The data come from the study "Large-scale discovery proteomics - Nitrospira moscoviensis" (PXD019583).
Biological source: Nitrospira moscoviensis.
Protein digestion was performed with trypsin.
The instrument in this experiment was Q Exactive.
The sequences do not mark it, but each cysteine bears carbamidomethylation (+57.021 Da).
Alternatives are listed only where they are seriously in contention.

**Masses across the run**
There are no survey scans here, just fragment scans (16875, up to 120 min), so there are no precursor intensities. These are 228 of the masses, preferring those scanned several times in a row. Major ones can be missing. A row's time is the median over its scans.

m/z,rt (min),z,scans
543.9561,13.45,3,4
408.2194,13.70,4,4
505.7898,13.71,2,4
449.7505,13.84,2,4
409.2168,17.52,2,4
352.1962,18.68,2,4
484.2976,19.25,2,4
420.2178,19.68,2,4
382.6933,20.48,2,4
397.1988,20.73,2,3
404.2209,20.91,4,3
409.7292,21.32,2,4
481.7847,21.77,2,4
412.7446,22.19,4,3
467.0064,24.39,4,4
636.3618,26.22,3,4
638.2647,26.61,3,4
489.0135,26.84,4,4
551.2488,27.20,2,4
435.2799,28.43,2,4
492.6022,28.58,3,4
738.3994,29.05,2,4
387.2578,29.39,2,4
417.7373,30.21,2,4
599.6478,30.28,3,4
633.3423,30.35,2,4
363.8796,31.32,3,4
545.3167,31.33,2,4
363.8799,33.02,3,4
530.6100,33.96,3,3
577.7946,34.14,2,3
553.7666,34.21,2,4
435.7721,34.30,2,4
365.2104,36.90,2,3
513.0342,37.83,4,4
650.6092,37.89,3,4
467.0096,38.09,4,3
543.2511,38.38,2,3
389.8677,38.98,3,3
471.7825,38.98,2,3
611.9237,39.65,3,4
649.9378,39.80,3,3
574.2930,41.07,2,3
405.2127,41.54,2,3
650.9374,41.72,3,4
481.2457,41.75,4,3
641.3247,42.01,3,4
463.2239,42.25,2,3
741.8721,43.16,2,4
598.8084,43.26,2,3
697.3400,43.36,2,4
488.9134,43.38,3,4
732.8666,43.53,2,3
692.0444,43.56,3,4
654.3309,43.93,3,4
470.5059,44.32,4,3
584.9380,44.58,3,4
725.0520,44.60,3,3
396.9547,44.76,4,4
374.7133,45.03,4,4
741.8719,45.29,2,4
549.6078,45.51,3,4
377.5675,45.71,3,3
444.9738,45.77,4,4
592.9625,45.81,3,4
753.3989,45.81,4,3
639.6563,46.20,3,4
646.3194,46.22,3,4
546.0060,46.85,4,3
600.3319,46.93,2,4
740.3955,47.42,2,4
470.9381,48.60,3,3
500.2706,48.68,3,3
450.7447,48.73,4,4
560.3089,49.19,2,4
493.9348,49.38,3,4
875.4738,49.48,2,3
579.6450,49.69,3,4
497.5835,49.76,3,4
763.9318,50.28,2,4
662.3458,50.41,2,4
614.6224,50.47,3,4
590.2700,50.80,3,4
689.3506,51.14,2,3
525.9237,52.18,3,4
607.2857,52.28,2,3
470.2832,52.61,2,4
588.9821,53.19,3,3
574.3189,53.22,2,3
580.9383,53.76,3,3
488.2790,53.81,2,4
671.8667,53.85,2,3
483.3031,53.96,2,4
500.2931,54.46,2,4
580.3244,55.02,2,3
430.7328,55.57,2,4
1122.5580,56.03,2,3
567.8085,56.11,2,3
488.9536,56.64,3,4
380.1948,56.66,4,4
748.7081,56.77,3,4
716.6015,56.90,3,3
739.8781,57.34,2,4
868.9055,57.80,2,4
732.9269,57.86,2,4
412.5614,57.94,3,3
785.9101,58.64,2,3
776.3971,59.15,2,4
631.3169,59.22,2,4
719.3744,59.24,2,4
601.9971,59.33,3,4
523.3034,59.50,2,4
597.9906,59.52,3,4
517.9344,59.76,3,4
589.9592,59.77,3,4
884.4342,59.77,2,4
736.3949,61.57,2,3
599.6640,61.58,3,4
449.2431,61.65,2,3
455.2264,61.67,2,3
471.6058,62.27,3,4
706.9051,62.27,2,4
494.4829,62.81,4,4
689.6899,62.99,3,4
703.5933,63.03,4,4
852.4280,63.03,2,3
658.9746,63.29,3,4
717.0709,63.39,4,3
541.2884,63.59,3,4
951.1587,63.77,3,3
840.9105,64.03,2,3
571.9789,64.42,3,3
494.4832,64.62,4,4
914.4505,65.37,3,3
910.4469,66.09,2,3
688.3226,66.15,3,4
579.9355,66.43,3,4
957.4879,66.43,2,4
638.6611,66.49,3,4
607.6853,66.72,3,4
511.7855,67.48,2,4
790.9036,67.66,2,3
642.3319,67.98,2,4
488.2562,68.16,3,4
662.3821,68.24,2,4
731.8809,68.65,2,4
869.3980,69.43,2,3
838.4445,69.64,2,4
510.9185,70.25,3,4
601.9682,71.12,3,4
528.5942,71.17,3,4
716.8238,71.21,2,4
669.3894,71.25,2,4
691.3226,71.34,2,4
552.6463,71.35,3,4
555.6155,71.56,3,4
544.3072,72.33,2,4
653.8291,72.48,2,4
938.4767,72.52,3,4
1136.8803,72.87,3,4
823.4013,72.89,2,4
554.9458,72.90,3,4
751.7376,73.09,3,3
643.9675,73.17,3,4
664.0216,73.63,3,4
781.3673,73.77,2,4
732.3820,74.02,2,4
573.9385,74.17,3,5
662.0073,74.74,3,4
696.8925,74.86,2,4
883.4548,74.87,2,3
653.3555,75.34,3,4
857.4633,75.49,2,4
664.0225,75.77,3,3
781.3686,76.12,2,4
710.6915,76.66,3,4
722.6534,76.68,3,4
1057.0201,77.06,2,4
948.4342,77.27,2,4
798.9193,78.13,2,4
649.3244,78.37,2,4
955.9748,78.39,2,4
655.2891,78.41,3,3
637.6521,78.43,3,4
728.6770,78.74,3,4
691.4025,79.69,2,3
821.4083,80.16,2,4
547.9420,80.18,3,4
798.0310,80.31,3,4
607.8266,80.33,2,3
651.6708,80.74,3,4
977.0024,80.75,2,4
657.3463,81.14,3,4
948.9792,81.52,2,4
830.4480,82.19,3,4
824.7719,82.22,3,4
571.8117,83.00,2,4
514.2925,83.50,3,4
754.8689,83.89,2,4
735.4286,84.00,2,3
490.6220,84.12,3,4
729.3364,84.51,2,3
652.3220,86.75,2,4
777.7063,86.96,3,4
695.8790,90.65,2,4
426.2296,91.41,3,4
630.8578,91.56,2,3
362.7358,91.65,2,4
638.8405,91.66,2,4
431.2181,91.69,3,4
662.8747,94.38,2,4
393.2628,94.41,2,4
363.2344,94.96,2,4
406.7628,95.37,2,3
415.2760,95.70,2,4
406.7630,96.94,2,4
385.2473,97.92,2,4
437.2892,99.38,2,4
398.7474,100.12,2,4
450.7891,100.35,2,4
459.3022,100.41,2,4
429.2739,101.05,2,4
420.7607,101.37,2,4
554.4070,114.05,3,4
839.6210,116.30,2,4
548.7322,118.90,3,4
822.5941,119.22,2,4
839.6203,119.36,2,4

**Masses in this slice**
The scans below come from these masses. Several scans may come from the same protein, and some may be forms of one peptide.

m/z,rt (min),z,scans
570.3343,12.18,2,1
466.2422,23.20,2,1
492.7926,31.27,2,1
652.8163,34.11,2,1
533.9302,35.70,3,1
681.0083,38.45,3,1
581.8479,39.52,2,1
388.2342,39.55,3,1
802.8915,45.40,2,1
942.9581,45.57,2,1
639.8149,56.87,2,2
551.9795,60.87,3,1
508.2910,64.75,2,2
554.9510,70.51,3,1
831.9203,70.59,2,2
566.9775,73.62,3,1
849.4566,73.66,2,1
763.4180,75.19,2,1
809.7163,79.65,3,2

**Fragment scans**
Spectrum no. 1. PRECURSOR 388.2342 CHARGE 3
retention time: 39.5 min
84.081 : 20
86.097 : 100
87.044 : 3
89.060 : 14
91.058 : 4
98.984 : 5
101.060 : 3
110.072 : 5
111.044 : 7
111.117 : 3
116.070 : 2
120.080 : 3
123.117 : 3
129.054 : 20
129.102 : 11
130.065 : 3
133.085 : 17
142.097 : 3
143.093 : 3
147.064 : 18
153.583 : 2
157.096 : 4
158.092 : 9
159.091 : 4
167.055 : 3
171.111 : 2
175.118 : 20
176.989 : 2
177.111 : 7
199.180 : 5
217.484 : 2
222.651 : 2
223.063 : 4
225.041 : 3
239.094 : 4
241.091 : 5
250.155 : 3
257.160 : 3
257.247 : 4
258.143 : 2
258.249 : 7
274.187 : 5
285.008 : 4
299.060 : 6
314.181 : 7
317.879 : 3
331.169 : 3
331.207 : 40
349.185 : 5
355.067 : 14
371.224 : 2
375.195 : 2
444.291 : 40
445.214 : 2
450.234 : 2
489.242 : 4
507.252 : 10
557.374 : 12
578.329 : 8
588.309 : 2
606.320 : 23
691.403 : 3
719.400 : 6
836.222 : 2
Fragment annotation:
86.10	immonium L/I
331.21	y3
444.29	y4
606.32	b6
84.08	immonium K-NH3
175.12	y1
557.37	y5
129.10	int GV-CO
507.25	b5
158.09	y1-NH3
578.33	a6
314.18	y3-NH3
719.40	b7
349.19	b3
274.19	y2
489.24	b5-H2O
157.10	int GV
257.16	y2-NH3
331.17	b3-H2O
450.23	b4
371.22	int TGVI
222.65	y4++
588.31	b6-H2O
258.14	int TGV
171.11	int LG
Candidate: KGYTGVILGVR
Confidence: very high, 99%
Protein: Sulfate adenylyltransferase subunit 2 (cysD, A0A0K2G762)

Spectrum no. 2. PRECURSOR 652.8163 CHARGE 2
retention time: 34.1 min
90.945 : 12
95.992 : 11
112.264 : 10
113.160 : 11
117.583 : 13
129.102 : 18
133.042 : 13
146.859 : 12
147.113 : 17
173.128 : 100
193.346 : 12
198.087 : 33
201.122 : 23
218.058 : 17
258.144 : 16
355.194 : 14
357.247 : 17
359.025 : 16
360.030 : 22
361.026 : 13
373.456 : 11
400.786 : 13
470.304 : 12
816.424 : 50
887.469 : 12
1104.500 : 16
Fragment annotation:
173.13	a2
816.42	y7
201.12	b2
129.10	y1-H2O
147.11	y1
357.25	y3
218.06	int GC
1104.50	y10
258.14	b3
133.04	immonium C(cam)
887.47	y8
Candidate: SLGCAPCTTPIK
Confidence: very high, 99%
Protein: Sulfate adenylyltransferase subunit 2 (cysD, A0A0K2G762)

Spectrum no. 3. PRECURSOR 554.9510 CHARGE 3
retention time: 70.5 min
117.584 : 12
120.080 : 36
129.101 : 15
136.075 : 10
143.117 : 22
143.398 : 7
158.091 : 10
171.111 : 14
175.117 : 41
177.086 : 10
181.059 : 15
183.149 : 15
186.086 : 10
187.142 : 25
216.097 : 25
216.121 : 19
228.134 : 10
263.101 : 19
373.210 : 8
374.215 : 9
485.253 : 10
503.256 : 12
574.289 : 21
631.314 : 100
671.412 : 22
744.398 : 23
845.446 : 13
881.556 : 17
Fragment annotation:
631.31	y6
175.12	y1
120.08	immonium F
216.10	b2
744.40	y7
143.12	int AV-CO
574.29	y5
263.10	int FD
171.11	int AV
845.45	y8
503.26	y4
158.09	y1-NH3
228.13	int AVG
374.22	y3
Candidate: SQFDAVGLTLGAEQAR
Confidence: very high, 99%
Protein: Glutamate synthase [NADPH] small chain (gltD, A0A0K2GGQ9)

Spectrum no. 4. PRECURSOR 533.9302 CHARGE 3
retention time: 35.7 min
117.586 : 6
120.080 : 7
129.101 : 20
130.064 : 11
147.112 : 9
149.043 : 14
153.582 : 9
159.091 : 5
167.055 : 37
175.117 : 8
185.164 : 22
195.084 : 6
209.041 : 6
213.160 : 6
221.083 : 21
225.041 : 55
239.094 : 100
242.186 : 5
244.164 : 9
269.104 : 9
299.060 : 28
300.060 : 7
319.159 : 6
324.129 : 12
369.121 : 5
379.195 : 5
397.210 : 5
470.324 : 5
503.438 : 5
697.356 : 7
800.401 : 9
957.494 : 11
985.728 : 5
Fragment annotation: nothing assigned
Candidate: unassigned

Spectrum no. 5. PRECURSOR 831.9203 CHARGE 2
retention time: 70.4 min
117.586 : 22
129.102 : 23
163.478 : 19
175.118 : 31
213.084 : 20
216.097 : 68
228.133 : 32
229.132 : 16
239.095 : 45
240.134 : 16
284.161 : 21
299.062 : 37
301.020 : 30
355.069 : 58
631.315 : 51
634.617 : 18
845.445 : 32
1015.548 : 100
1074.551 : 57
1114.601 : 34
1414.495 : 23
The same neutral mass as scan 3, in a different charge state and at about the same time. The peaks in common include scan 3's b2, y1, y6 and y8.
Fragment annotation:
1015.55	y10
216.10	b2
631.32	y6
228.13	int AVG
845.45	y8
175.12	y1
229.13	y2-NH3
Candidate: SQFDAVGLTLGAEQAR
Confidence: high, 90%
Protein: Glutamate synthase [NADPH] small chain (gltD, A0A0K2GGQ9)

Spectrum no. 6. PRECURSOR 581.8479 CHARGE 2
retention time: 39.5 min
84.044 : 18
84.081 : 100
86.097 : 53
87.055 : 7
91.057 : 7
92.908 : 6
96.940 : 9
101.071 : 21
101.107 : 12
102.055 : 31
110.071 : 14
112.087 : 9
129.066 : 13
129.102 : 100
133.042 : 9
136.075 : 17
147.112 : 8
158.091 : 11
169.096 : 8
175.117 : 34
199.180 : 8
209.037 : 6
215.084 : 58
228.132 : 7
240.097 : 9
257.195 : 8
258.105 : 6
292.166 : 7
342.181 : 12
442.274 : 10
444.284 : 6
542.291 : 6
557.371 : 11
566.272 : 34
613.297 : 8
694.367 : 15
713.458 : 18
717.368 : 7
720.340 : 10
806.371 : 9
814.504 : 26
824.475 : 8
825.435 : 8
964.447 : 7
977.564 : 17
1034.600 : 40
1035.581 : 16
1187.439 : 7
Same neutral mass as scan 1, at another charge and at about the same time. Shared peaks include that scan's y1, y4 and y5.
Fragment annotation:
84.08	immonium K-NH3
86.10	immonium L/I
1034.60	y10
175.12	y1
814.50	y8
713.46	y7
977.56	y9
136.08	immonium Y
101.11	a1
158.09	y1-NH3
557.37	y5
112.09	immonium R-NH3
169.10	b2-NH3
444.28	y4
Candidate: KGYTGVILGVR
Confidence: very high, 99%
Protein: Sulfate adenylyltransferase subunit 2 (cysD, A0A0K2G762)

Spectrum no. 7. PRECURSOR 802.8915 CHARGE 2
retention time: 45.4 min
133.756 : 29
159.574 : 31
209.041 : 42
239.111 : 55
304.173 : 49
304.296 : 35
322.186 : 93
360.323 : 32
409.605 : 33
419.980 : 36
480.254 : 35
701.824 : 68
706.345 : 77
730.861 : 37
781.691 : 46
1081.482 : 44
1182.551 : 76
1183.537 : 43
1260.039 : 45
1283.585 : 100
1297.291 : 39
Fragment annotation:
1283.59	y11
322.19	b3
706.35	y6
1182.55	y10
701.82	y12-H2O++
239.11	int HT
304.17	b3-H2O
1081.48	y9
480.25	y4
Candidate: ALHTTNNFPEFTGR
Confidence: high, 90%
Protein: Glutamate synthase [NADPH] small chain (gltD, A0A0K2GGQ9)

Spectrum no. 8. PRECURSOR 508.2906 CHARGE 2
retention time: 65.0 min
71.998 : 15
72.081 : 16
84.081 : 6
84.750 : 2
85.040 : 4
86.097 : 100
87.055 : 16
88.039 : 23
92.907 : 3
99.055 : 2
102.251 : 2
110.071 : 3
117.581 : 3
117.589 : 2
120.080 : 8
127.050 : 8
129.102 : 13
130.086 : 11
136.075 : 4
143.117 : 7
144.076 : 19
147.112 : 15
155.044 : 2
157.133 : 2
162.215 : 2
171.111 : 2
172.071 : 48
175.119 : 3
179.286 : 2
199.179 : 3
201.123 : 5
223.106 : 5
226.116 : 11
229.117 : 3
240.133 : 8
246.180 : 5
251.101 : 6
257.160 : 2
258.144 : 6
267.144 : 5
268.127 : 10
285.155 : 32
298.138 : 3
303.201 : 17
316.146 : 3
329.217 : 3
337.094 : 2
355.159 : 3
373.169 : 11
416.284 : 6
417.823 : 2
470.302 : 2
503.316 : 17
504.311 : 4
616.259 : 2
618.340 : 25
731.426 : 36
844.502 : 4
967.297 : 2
Fragment annotation:
86.10	immonium L/I
172.07	b2
731.43	y7
285.16	b3
618.34	y6
88.04	immonium D
144.08	a2
303.20	y3
503.32	y5
72.08	immonium V
87.06	a1
147.11	y1
129.10	y1-H2O
130.09	y1-NH3
373.17	int DSLG
268.13	b3-NH3
240.13	int SLG-H2O
143.12	int GL-CO
258.14	int SLG
84.08	immonium K-NH3
416.28	y4
246.18	y2
267.14	b3-H2O
201.12	int SL
844.50	y8
229.12	int LD
316.15	int LDS
298.14	int LDS-H2O
171.11	int GL
257.16	a3
155.04	b2-NH3
Candidate: NGLLDSLGVK
Confidence: very high, 99%
Protein: Glutamate synthase [NADPH] small chain (gltD, A0A0K2GGQ9)

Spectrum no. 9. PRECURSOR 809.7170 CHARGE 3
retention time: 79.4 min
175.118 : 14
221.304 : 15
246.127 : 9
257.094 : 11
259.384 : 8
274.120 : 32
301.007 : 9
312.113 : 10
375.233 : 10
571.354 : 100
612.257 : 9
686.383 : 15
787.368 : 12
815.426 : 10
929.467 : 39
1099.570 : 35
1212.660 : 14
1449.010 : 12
Fragment annotation:
571.35	y5
929.47	y8
1099.57	y10
274.12	b2
686.38	y6
175.12	y1
1212.66	y11
375.23	y3
815.43	y7
246.13	a2
Candidate: LCPAPCEGACVLGINEDPVSIR
Confidence: high, 90%
Protein: Glutamate synthase [NADPH] small chain (gltD, A0A0K2GGQ9)

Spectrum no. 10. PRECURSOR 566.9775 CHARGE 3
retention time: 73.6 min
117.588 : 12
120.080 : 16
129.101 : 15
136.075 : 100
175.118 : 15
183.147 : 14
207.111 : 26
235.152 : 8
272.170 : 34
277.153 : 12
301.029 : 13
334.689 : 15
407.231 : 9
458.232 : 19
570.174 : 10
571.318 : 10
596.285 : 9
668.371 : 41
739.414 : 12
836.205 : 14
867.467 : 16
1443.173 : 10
Fragment annotation:
136.08	immonium Y
668.37	y6
272.17	y2
458.23	y4
867.47	y9
334.69	y6++
175.12	y1
739.41	y7
277.15	b2
571.32	y5
Candidate: YLLAAEAVGAAPLGEPR with an M+1 precursor
Confidence: very high, 99%
Protein: Putative Lipopolysaccharide heptosyltransferase II (NITMOv2_3526, A0A0K2GG45)

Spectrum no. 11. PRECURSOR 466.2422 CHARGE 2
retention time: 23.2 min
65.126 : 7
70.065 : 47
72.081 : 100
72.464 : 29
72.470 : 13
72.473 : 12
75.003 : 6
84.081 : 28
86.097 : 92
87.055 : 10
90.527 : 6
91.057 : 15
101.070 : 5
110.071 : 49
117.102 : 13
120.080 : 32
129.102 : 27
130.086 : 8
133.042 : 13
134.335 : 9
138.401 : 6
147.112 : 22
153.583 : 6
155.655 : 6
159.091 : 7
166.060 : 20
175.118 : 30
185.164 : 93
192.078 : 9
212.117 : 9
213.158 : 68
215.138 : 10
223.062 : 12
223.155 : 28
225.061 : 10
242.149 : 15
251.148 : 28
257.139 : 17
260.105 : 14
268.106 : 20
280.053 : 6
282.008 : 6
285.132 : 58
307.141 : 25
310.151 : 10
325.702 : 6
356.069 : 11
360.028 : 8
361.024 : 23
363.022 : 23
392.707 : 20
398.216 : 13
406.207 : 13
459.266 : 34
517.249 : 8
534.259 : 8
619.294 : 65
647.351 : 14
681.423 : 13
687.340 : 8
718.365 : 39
Fragment annotation:
72.08	immonium V
86.10	immonium L/I
285.13	b2
110.07	immonium H
120.08	immonium F
84.08	immonium K-NH3
129.10	y1-H2O
307.14	y2
147.11	y1
392.71	y6++
257.14	a2
647.35	y5
406.21	y3
133.04	immonium C(cam)
398.22	b3
130.09	y1-NH3
101.07	immonium Q
Candidate: FHIQVCK
Confidence: very high, 99%
Protein: NADH-quinone oxidoreductase, subunit E (nuoE, A0A0K2G7N5)

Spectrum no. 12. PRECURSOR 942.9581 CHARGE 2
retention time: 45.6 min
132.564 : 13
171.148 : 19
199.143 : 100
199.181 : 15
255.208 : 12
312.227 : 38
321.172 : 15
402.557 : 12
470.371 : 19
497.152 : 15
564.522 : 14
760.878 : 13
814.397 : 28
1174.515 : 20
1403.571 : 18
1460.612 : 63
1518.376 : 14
Fragment annotation:
199.14	b2
1460.61	y15
312.23	b3
814.40	y7
1174.52	y11
171.15	a2
1403.57	y14
Candidate: VVIIGGGDTGSDCLGTAHR
Confidence: high, 90%
Protein: Glutamate synthase [NADPH] small chain (gltD, A0A0K2GGQ9)

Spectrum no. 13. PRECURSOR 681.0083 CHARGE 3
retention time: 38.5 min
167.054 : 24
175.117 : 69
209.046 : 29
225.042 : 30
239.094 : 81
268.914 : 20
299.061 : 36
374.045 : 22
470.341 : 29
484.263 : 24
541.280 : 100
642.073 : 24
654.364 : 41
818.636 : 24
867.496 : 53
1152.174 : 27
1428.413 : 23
Fragment annotation:
541.28	y5
175.12	y1
867.50	b9
654.36	y6
484.26	y4
Candidate: RVVIIGGGDTGSDCLGTAHR
Confidence: high, 90%
Protein: Glutamate synthase [NADPH] small chain (gltD, A0A0K2GGQ9)

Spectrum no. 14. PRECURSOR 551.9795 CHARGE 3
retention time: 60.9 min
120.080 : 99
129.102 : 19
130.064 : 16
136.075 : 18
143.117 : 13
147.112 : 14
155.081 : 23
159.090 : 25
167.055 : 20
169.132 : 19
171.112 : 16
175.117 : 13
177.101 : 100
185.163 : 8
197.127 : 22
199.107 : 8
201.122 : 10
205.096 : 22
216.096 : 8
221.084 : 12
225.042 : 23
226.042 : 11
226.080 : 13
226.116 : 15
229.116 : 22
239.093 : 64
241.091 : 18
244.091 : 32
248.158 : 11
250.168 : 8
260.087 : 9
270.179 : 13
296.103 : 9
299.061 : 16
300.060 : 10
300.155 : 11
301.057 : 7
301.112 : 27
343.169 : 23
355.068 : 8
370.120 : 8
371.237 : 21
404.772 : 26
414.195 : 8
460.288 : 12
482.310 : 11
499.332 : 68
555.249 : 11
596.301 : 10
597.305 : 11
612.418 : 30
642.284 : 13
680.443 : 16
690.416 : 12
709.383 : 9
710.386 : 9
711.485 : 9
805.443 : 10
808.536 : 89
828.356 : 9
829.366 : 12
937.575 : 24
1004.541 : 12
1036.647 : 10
Fragment annotation:
177.10	a2
120.08	immonium F
808.54	y7
499.33	y4
244.09	int NE
612.42	y5
301.11	int NEG
404.77	y7++
937.58	y8
197.13	int PV
205.10	b2
229.12	int VE
129.10	y1-H2O
169.13	int PV-CO
171.11	int GL
147.11	y1
226.08	int NE-H2O
270.18	int GLV
143.12	int GL-CO
460.29	y8-H2O++
829.37	b8-NH3
482.31	y4-NH3
300.16	int EGL
201.12	int VE-CO
1036.65	y9
711.49	y6
250.17	y4++
216.10	int NE-CO
414.20	int NEGL
Candidate: GFNEGLVEPVLPVRK
Confidence: very high, 99%
Protein: Glutamate synthase [NADPH] small chain (gltD, A0A0K2GGQ9)
Probably co-isolated: RADPDSWIIGGYATK [z=3] - y2 248.16, b3 343.17, b5 555.25, y6 596.30, b6 642.28, y7 709.38, b7 828.36

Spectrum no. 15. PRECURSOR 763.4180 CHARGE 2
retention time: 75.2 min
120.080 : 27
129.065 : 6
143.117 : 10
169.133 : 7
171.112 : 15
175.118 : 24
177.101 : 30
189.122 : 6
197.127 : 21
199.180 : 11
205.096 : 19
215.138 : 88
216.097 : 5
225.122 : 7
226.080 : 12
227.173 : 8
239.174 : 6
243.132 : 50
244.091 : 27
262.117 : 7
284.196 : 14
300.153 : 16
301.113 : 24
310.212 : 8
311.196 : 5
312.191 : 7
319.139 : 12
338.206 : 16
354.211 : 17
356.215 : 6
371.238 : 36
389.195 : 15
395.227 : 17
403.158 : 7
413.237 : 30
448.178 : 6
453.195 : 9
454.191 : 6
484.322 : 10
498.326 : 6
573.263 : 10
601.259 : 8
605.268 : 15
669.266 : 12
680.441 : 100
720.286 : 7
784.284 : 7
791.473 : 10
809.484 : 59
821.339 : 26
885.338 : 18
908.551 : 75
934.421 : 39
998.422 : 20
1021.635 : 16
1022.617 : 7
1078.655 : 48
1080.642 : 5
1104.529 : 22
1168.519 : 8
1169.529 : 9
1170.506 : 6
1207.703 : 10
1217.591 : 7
Against scan 14, the neutral mass is about 128.10 Da lighter. The peaks in common include scan 14's b2. Moved by the same mass: scan 14's y4 to 371.24 (y3 here), y5 to 484.32 (y4 here), y7 to 680.44 (y6 here), y8 to 809.48 (y7 here), y9 to 908.55 (y8 here).
Fragment annotation:
680.44	y6
908.55	y8
809.48	y7
1078.66	y10
371.24	y3
177.10	a2
120.08	immonium F
244.09	int NE
175.12	y1
301.11	int NEG
197.13	int PV
205.10	b2
354.21	y3-NH3
1021.64	y9
300.15	int EGL
171.11	int GL
319.14	b3
226.08	int NE-H2O
143.12	int GL-CO
791.47	y7-H2O
484.32	y4
1207.70	y11
310.21	int PVL
601.26	b6-NH3
262.12	int FN
169.13	int PV-CO
448.18	b4
216.10	int NE-CO
Candidate: GFNEGLVEPVLPVR
Confidence: very high, 99%
Protein: Glutamate synthase [NADPH] small chain (gltD, A0A0K2GGQ9)
Probably co-isolated: EIIGILTDTDM[Oxidation]MR [z=2] - b2 243.13, b3 356.22, b4 413.24, y3 453.20, y5 669.27, y7 885.34, y8 998.42

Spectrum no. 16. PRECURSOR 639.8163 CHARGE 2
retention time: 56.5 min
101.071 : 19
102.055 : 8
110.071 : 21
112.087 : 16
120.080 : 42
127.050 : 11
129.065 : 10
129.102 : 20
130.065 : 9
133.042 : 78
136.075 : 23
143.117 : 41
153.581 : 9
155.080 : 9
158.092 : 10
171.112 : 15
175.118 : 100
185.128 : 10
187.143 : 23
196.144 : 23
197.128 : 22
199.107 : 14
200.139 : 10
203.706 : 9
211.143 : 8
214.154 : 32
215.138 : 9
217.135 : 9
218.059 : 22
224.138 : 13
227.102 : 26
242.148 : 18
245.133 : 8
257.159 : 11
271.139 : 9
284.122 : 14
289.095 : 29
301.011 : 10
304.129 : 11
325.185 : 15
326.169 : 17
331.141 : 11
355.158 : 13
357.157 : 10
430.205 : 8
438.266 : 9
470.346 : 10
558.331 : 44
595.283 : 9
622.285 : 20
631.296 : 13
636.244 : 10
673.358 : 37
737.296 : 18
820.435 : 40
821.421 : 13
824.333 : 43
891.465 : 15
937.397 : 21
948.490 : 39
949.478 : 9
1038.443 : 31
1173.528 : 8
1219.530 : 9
Fragment annotation:
175.12	y1
133.04	immonium C(cam)
558.33	y5
120.08	immonium F
143.12	a2
820.44	y7
948.49	y9
673.36	y6
289.10	int CGA
112.09	immonium R-NH3
171.11	b2
891.47	y8
631.30	precursor-NH3++
331.14	b3
257.16	y2-NH3
158.09	y1-NH3
Candidate: GLCGAFN[Deamidated]GNIVR
Confidence: very high, 99%
Protein: ATP synthase gamma chain (atpG, A0A0K2G6Y5)

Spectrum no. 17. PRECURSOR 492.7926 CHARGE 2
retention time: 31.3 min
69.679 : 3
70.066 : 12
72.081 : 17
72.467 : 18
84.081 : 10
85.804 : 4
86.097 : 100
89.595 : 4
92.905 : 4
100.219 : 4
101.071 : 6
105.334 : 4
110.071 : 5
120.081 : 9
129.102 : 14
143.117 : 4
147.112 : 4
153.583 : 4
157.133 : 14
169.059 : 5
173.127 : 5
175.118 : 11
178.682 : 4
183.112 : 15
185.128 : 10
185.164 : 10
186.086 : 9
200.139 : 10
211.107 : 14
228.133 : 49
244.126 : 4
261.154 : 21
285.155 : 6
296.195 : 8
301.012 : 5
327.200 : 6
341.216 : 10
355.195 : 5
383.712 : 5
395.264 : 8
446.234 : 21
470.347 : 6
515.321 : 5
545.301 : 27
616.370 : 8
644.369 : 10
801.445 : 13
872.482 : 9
Fragment annotation:
86.10	immonium L/I
228.13	b2
545.30	y5
261.15	y2
446.23	y4
72.08	immonium V
211.11	b2-NH3
129.10	y1-H2O
644.37	y6
200.14	a2
341.22	b3
84.08	immonium K-NH3
186.09	int GQ
101.07	immonium Q
285.16	int VGQ
327.20	int NLV
244.13	y2-NH3
147.11	y1
Candidate: LNLVVGQNK
Confidence: very high, 99%
Protein: Sulfate adenylyltransferase subunit 2 (cysD, A0A0K2G762)

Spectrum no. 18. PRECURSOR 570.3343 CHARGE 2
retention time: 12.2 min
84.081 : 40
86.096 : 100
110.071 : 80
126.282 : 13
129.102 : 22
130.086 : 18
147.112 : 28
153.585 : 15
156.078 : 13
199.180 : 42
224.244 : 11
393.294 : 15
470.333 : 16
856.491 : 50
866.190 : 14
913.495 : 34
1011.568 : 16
Fragment annotation:
86.10	immonium L/I
110.07	immonium H
856.49	b8
199.18	a2
84.08	immonium K-NH3
913.50	y8
147.11	y1
129.10	y1-H2O
130.09	y1-NH3
Candidate: ILAARPYAHK
Confidence: high, 90%
Protein: ATP synthase gamma chain (atpG, A0A0K2G6Y5)

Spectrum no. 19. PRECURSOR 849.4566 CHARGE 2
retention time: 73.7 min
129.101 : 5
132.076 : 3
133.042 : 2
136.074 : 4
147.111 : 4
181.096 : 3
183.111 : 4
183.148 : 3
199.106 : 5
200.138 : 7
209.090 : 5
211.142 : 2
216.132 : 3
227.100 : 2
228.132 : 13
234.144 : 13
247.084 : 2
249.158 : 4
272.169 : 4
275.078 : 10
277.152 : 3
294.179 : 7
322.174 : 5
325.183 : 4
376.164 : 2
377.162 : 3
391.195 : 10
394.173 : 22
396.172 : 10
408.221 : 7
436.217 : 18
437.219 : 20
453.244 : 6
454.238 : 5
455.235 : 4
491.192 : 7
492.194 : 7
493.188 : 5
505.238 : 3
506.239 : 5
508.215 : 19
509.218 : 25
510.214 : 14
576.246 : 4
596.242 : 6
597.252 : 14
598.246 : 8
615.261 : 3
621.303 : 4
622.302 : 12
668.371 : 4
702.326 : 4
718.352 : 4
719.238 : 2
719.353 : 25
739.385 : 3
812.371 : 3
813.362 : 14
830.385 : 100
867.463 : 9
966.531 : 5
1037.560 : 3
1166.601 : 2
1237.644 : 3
Fragment annotation:
867.46	y9
966.53	y10
136.07	immonium Y
272.17	y2
668.37	y6
249.16	a2
277.15	b2
1237.64	y13
1037.56	y11
1166.60	y12
Candidate: YLLAAEAVGAAPLGEPR
Confidence: high, 90%
Protein: Putative Lipopolysaccharide heptosyltransferase II (NITMOv2_3526, A0A0K2GG45)

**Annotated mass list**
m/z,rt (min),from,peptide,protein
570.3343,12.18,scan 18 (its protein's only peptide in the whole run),ILAARPYAHK,atpG (rests on one peptide)
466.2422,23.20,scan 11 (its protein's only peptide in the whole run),FHIQVCK,nuoE (rests on one peptide)
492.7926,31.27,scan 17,LNLVVGQNK,cysD
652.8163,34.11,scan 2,SLGCAPCTTPIK,cysD
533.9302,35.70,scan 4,no label,-
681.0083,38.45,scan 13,RVVIIGGGDTGSDCLGTAHR,gltD
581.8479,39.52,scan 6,KGYTGVILGVR,cysD
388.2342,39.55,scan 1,KGYTGVILGVR,cysD
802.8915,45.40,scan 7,ALHTTNNFPEFTGR,gltD
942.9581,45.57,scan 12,VVIIGGGDTGSDCLGTAHR,gltD
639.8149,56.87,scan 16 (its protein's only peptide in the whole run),GLCGAFN[Deamidated]GNIVR,atpG (rests on one peptide)
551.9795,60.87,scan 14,GFNEGLVEPVLPVRK,gltD
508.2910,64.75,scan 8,NGLLDSLGVK,gltD
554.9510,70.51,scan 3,SQFDAVGLTLGAEQAR,gltD
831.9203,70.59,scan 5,SQFDAVGLTLGAEQAR,gltD
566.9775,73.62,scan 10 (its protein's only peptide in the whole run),YLLAAEAVGAAPLGEPR with an M+1 precursor,Putative Lipopolysaccharide heptosyltransferase II (A0A0K2GG45) (rests on one peptide)
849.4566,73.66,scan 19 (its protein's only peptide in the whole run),YLLAAEAVGAAPLGEPR,Putative Lipopolysaccharide heptosyltransferase II (A0A0K2GG45) (rests on one peptide)
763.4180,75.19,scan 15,GFNEGLVEPVLPVR,gltD
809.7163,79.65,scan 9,LCPAPCEGACVLGINEDPVSIR,gltD

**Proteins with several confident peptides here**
- Scans 1, 2, 6 and 17: 3 peptides of Sulfate adenylyltransferase subunit 2 (cysD, A0A0K2G762). These scans cover residues 79-87, 119-129 and 213-224 of its 265 residues.
- Scans 3, 5, 7, 8, 9, 12, 13, 14 and 15: 8 peptides of Glutamate synthase [NADPH] small chain (gltD, A0A0K2GGQ9). These scans cover residues 84-119, 129-143, 229-244, 286-305 and 407-416 of its 478 residues.
- Scans 16 and 18: 2 peptides of ATP synthase gamma chain (atpG, A0A0K2G6Y5). These scans cover residues 39-48 and 86-97 of its 292 residues.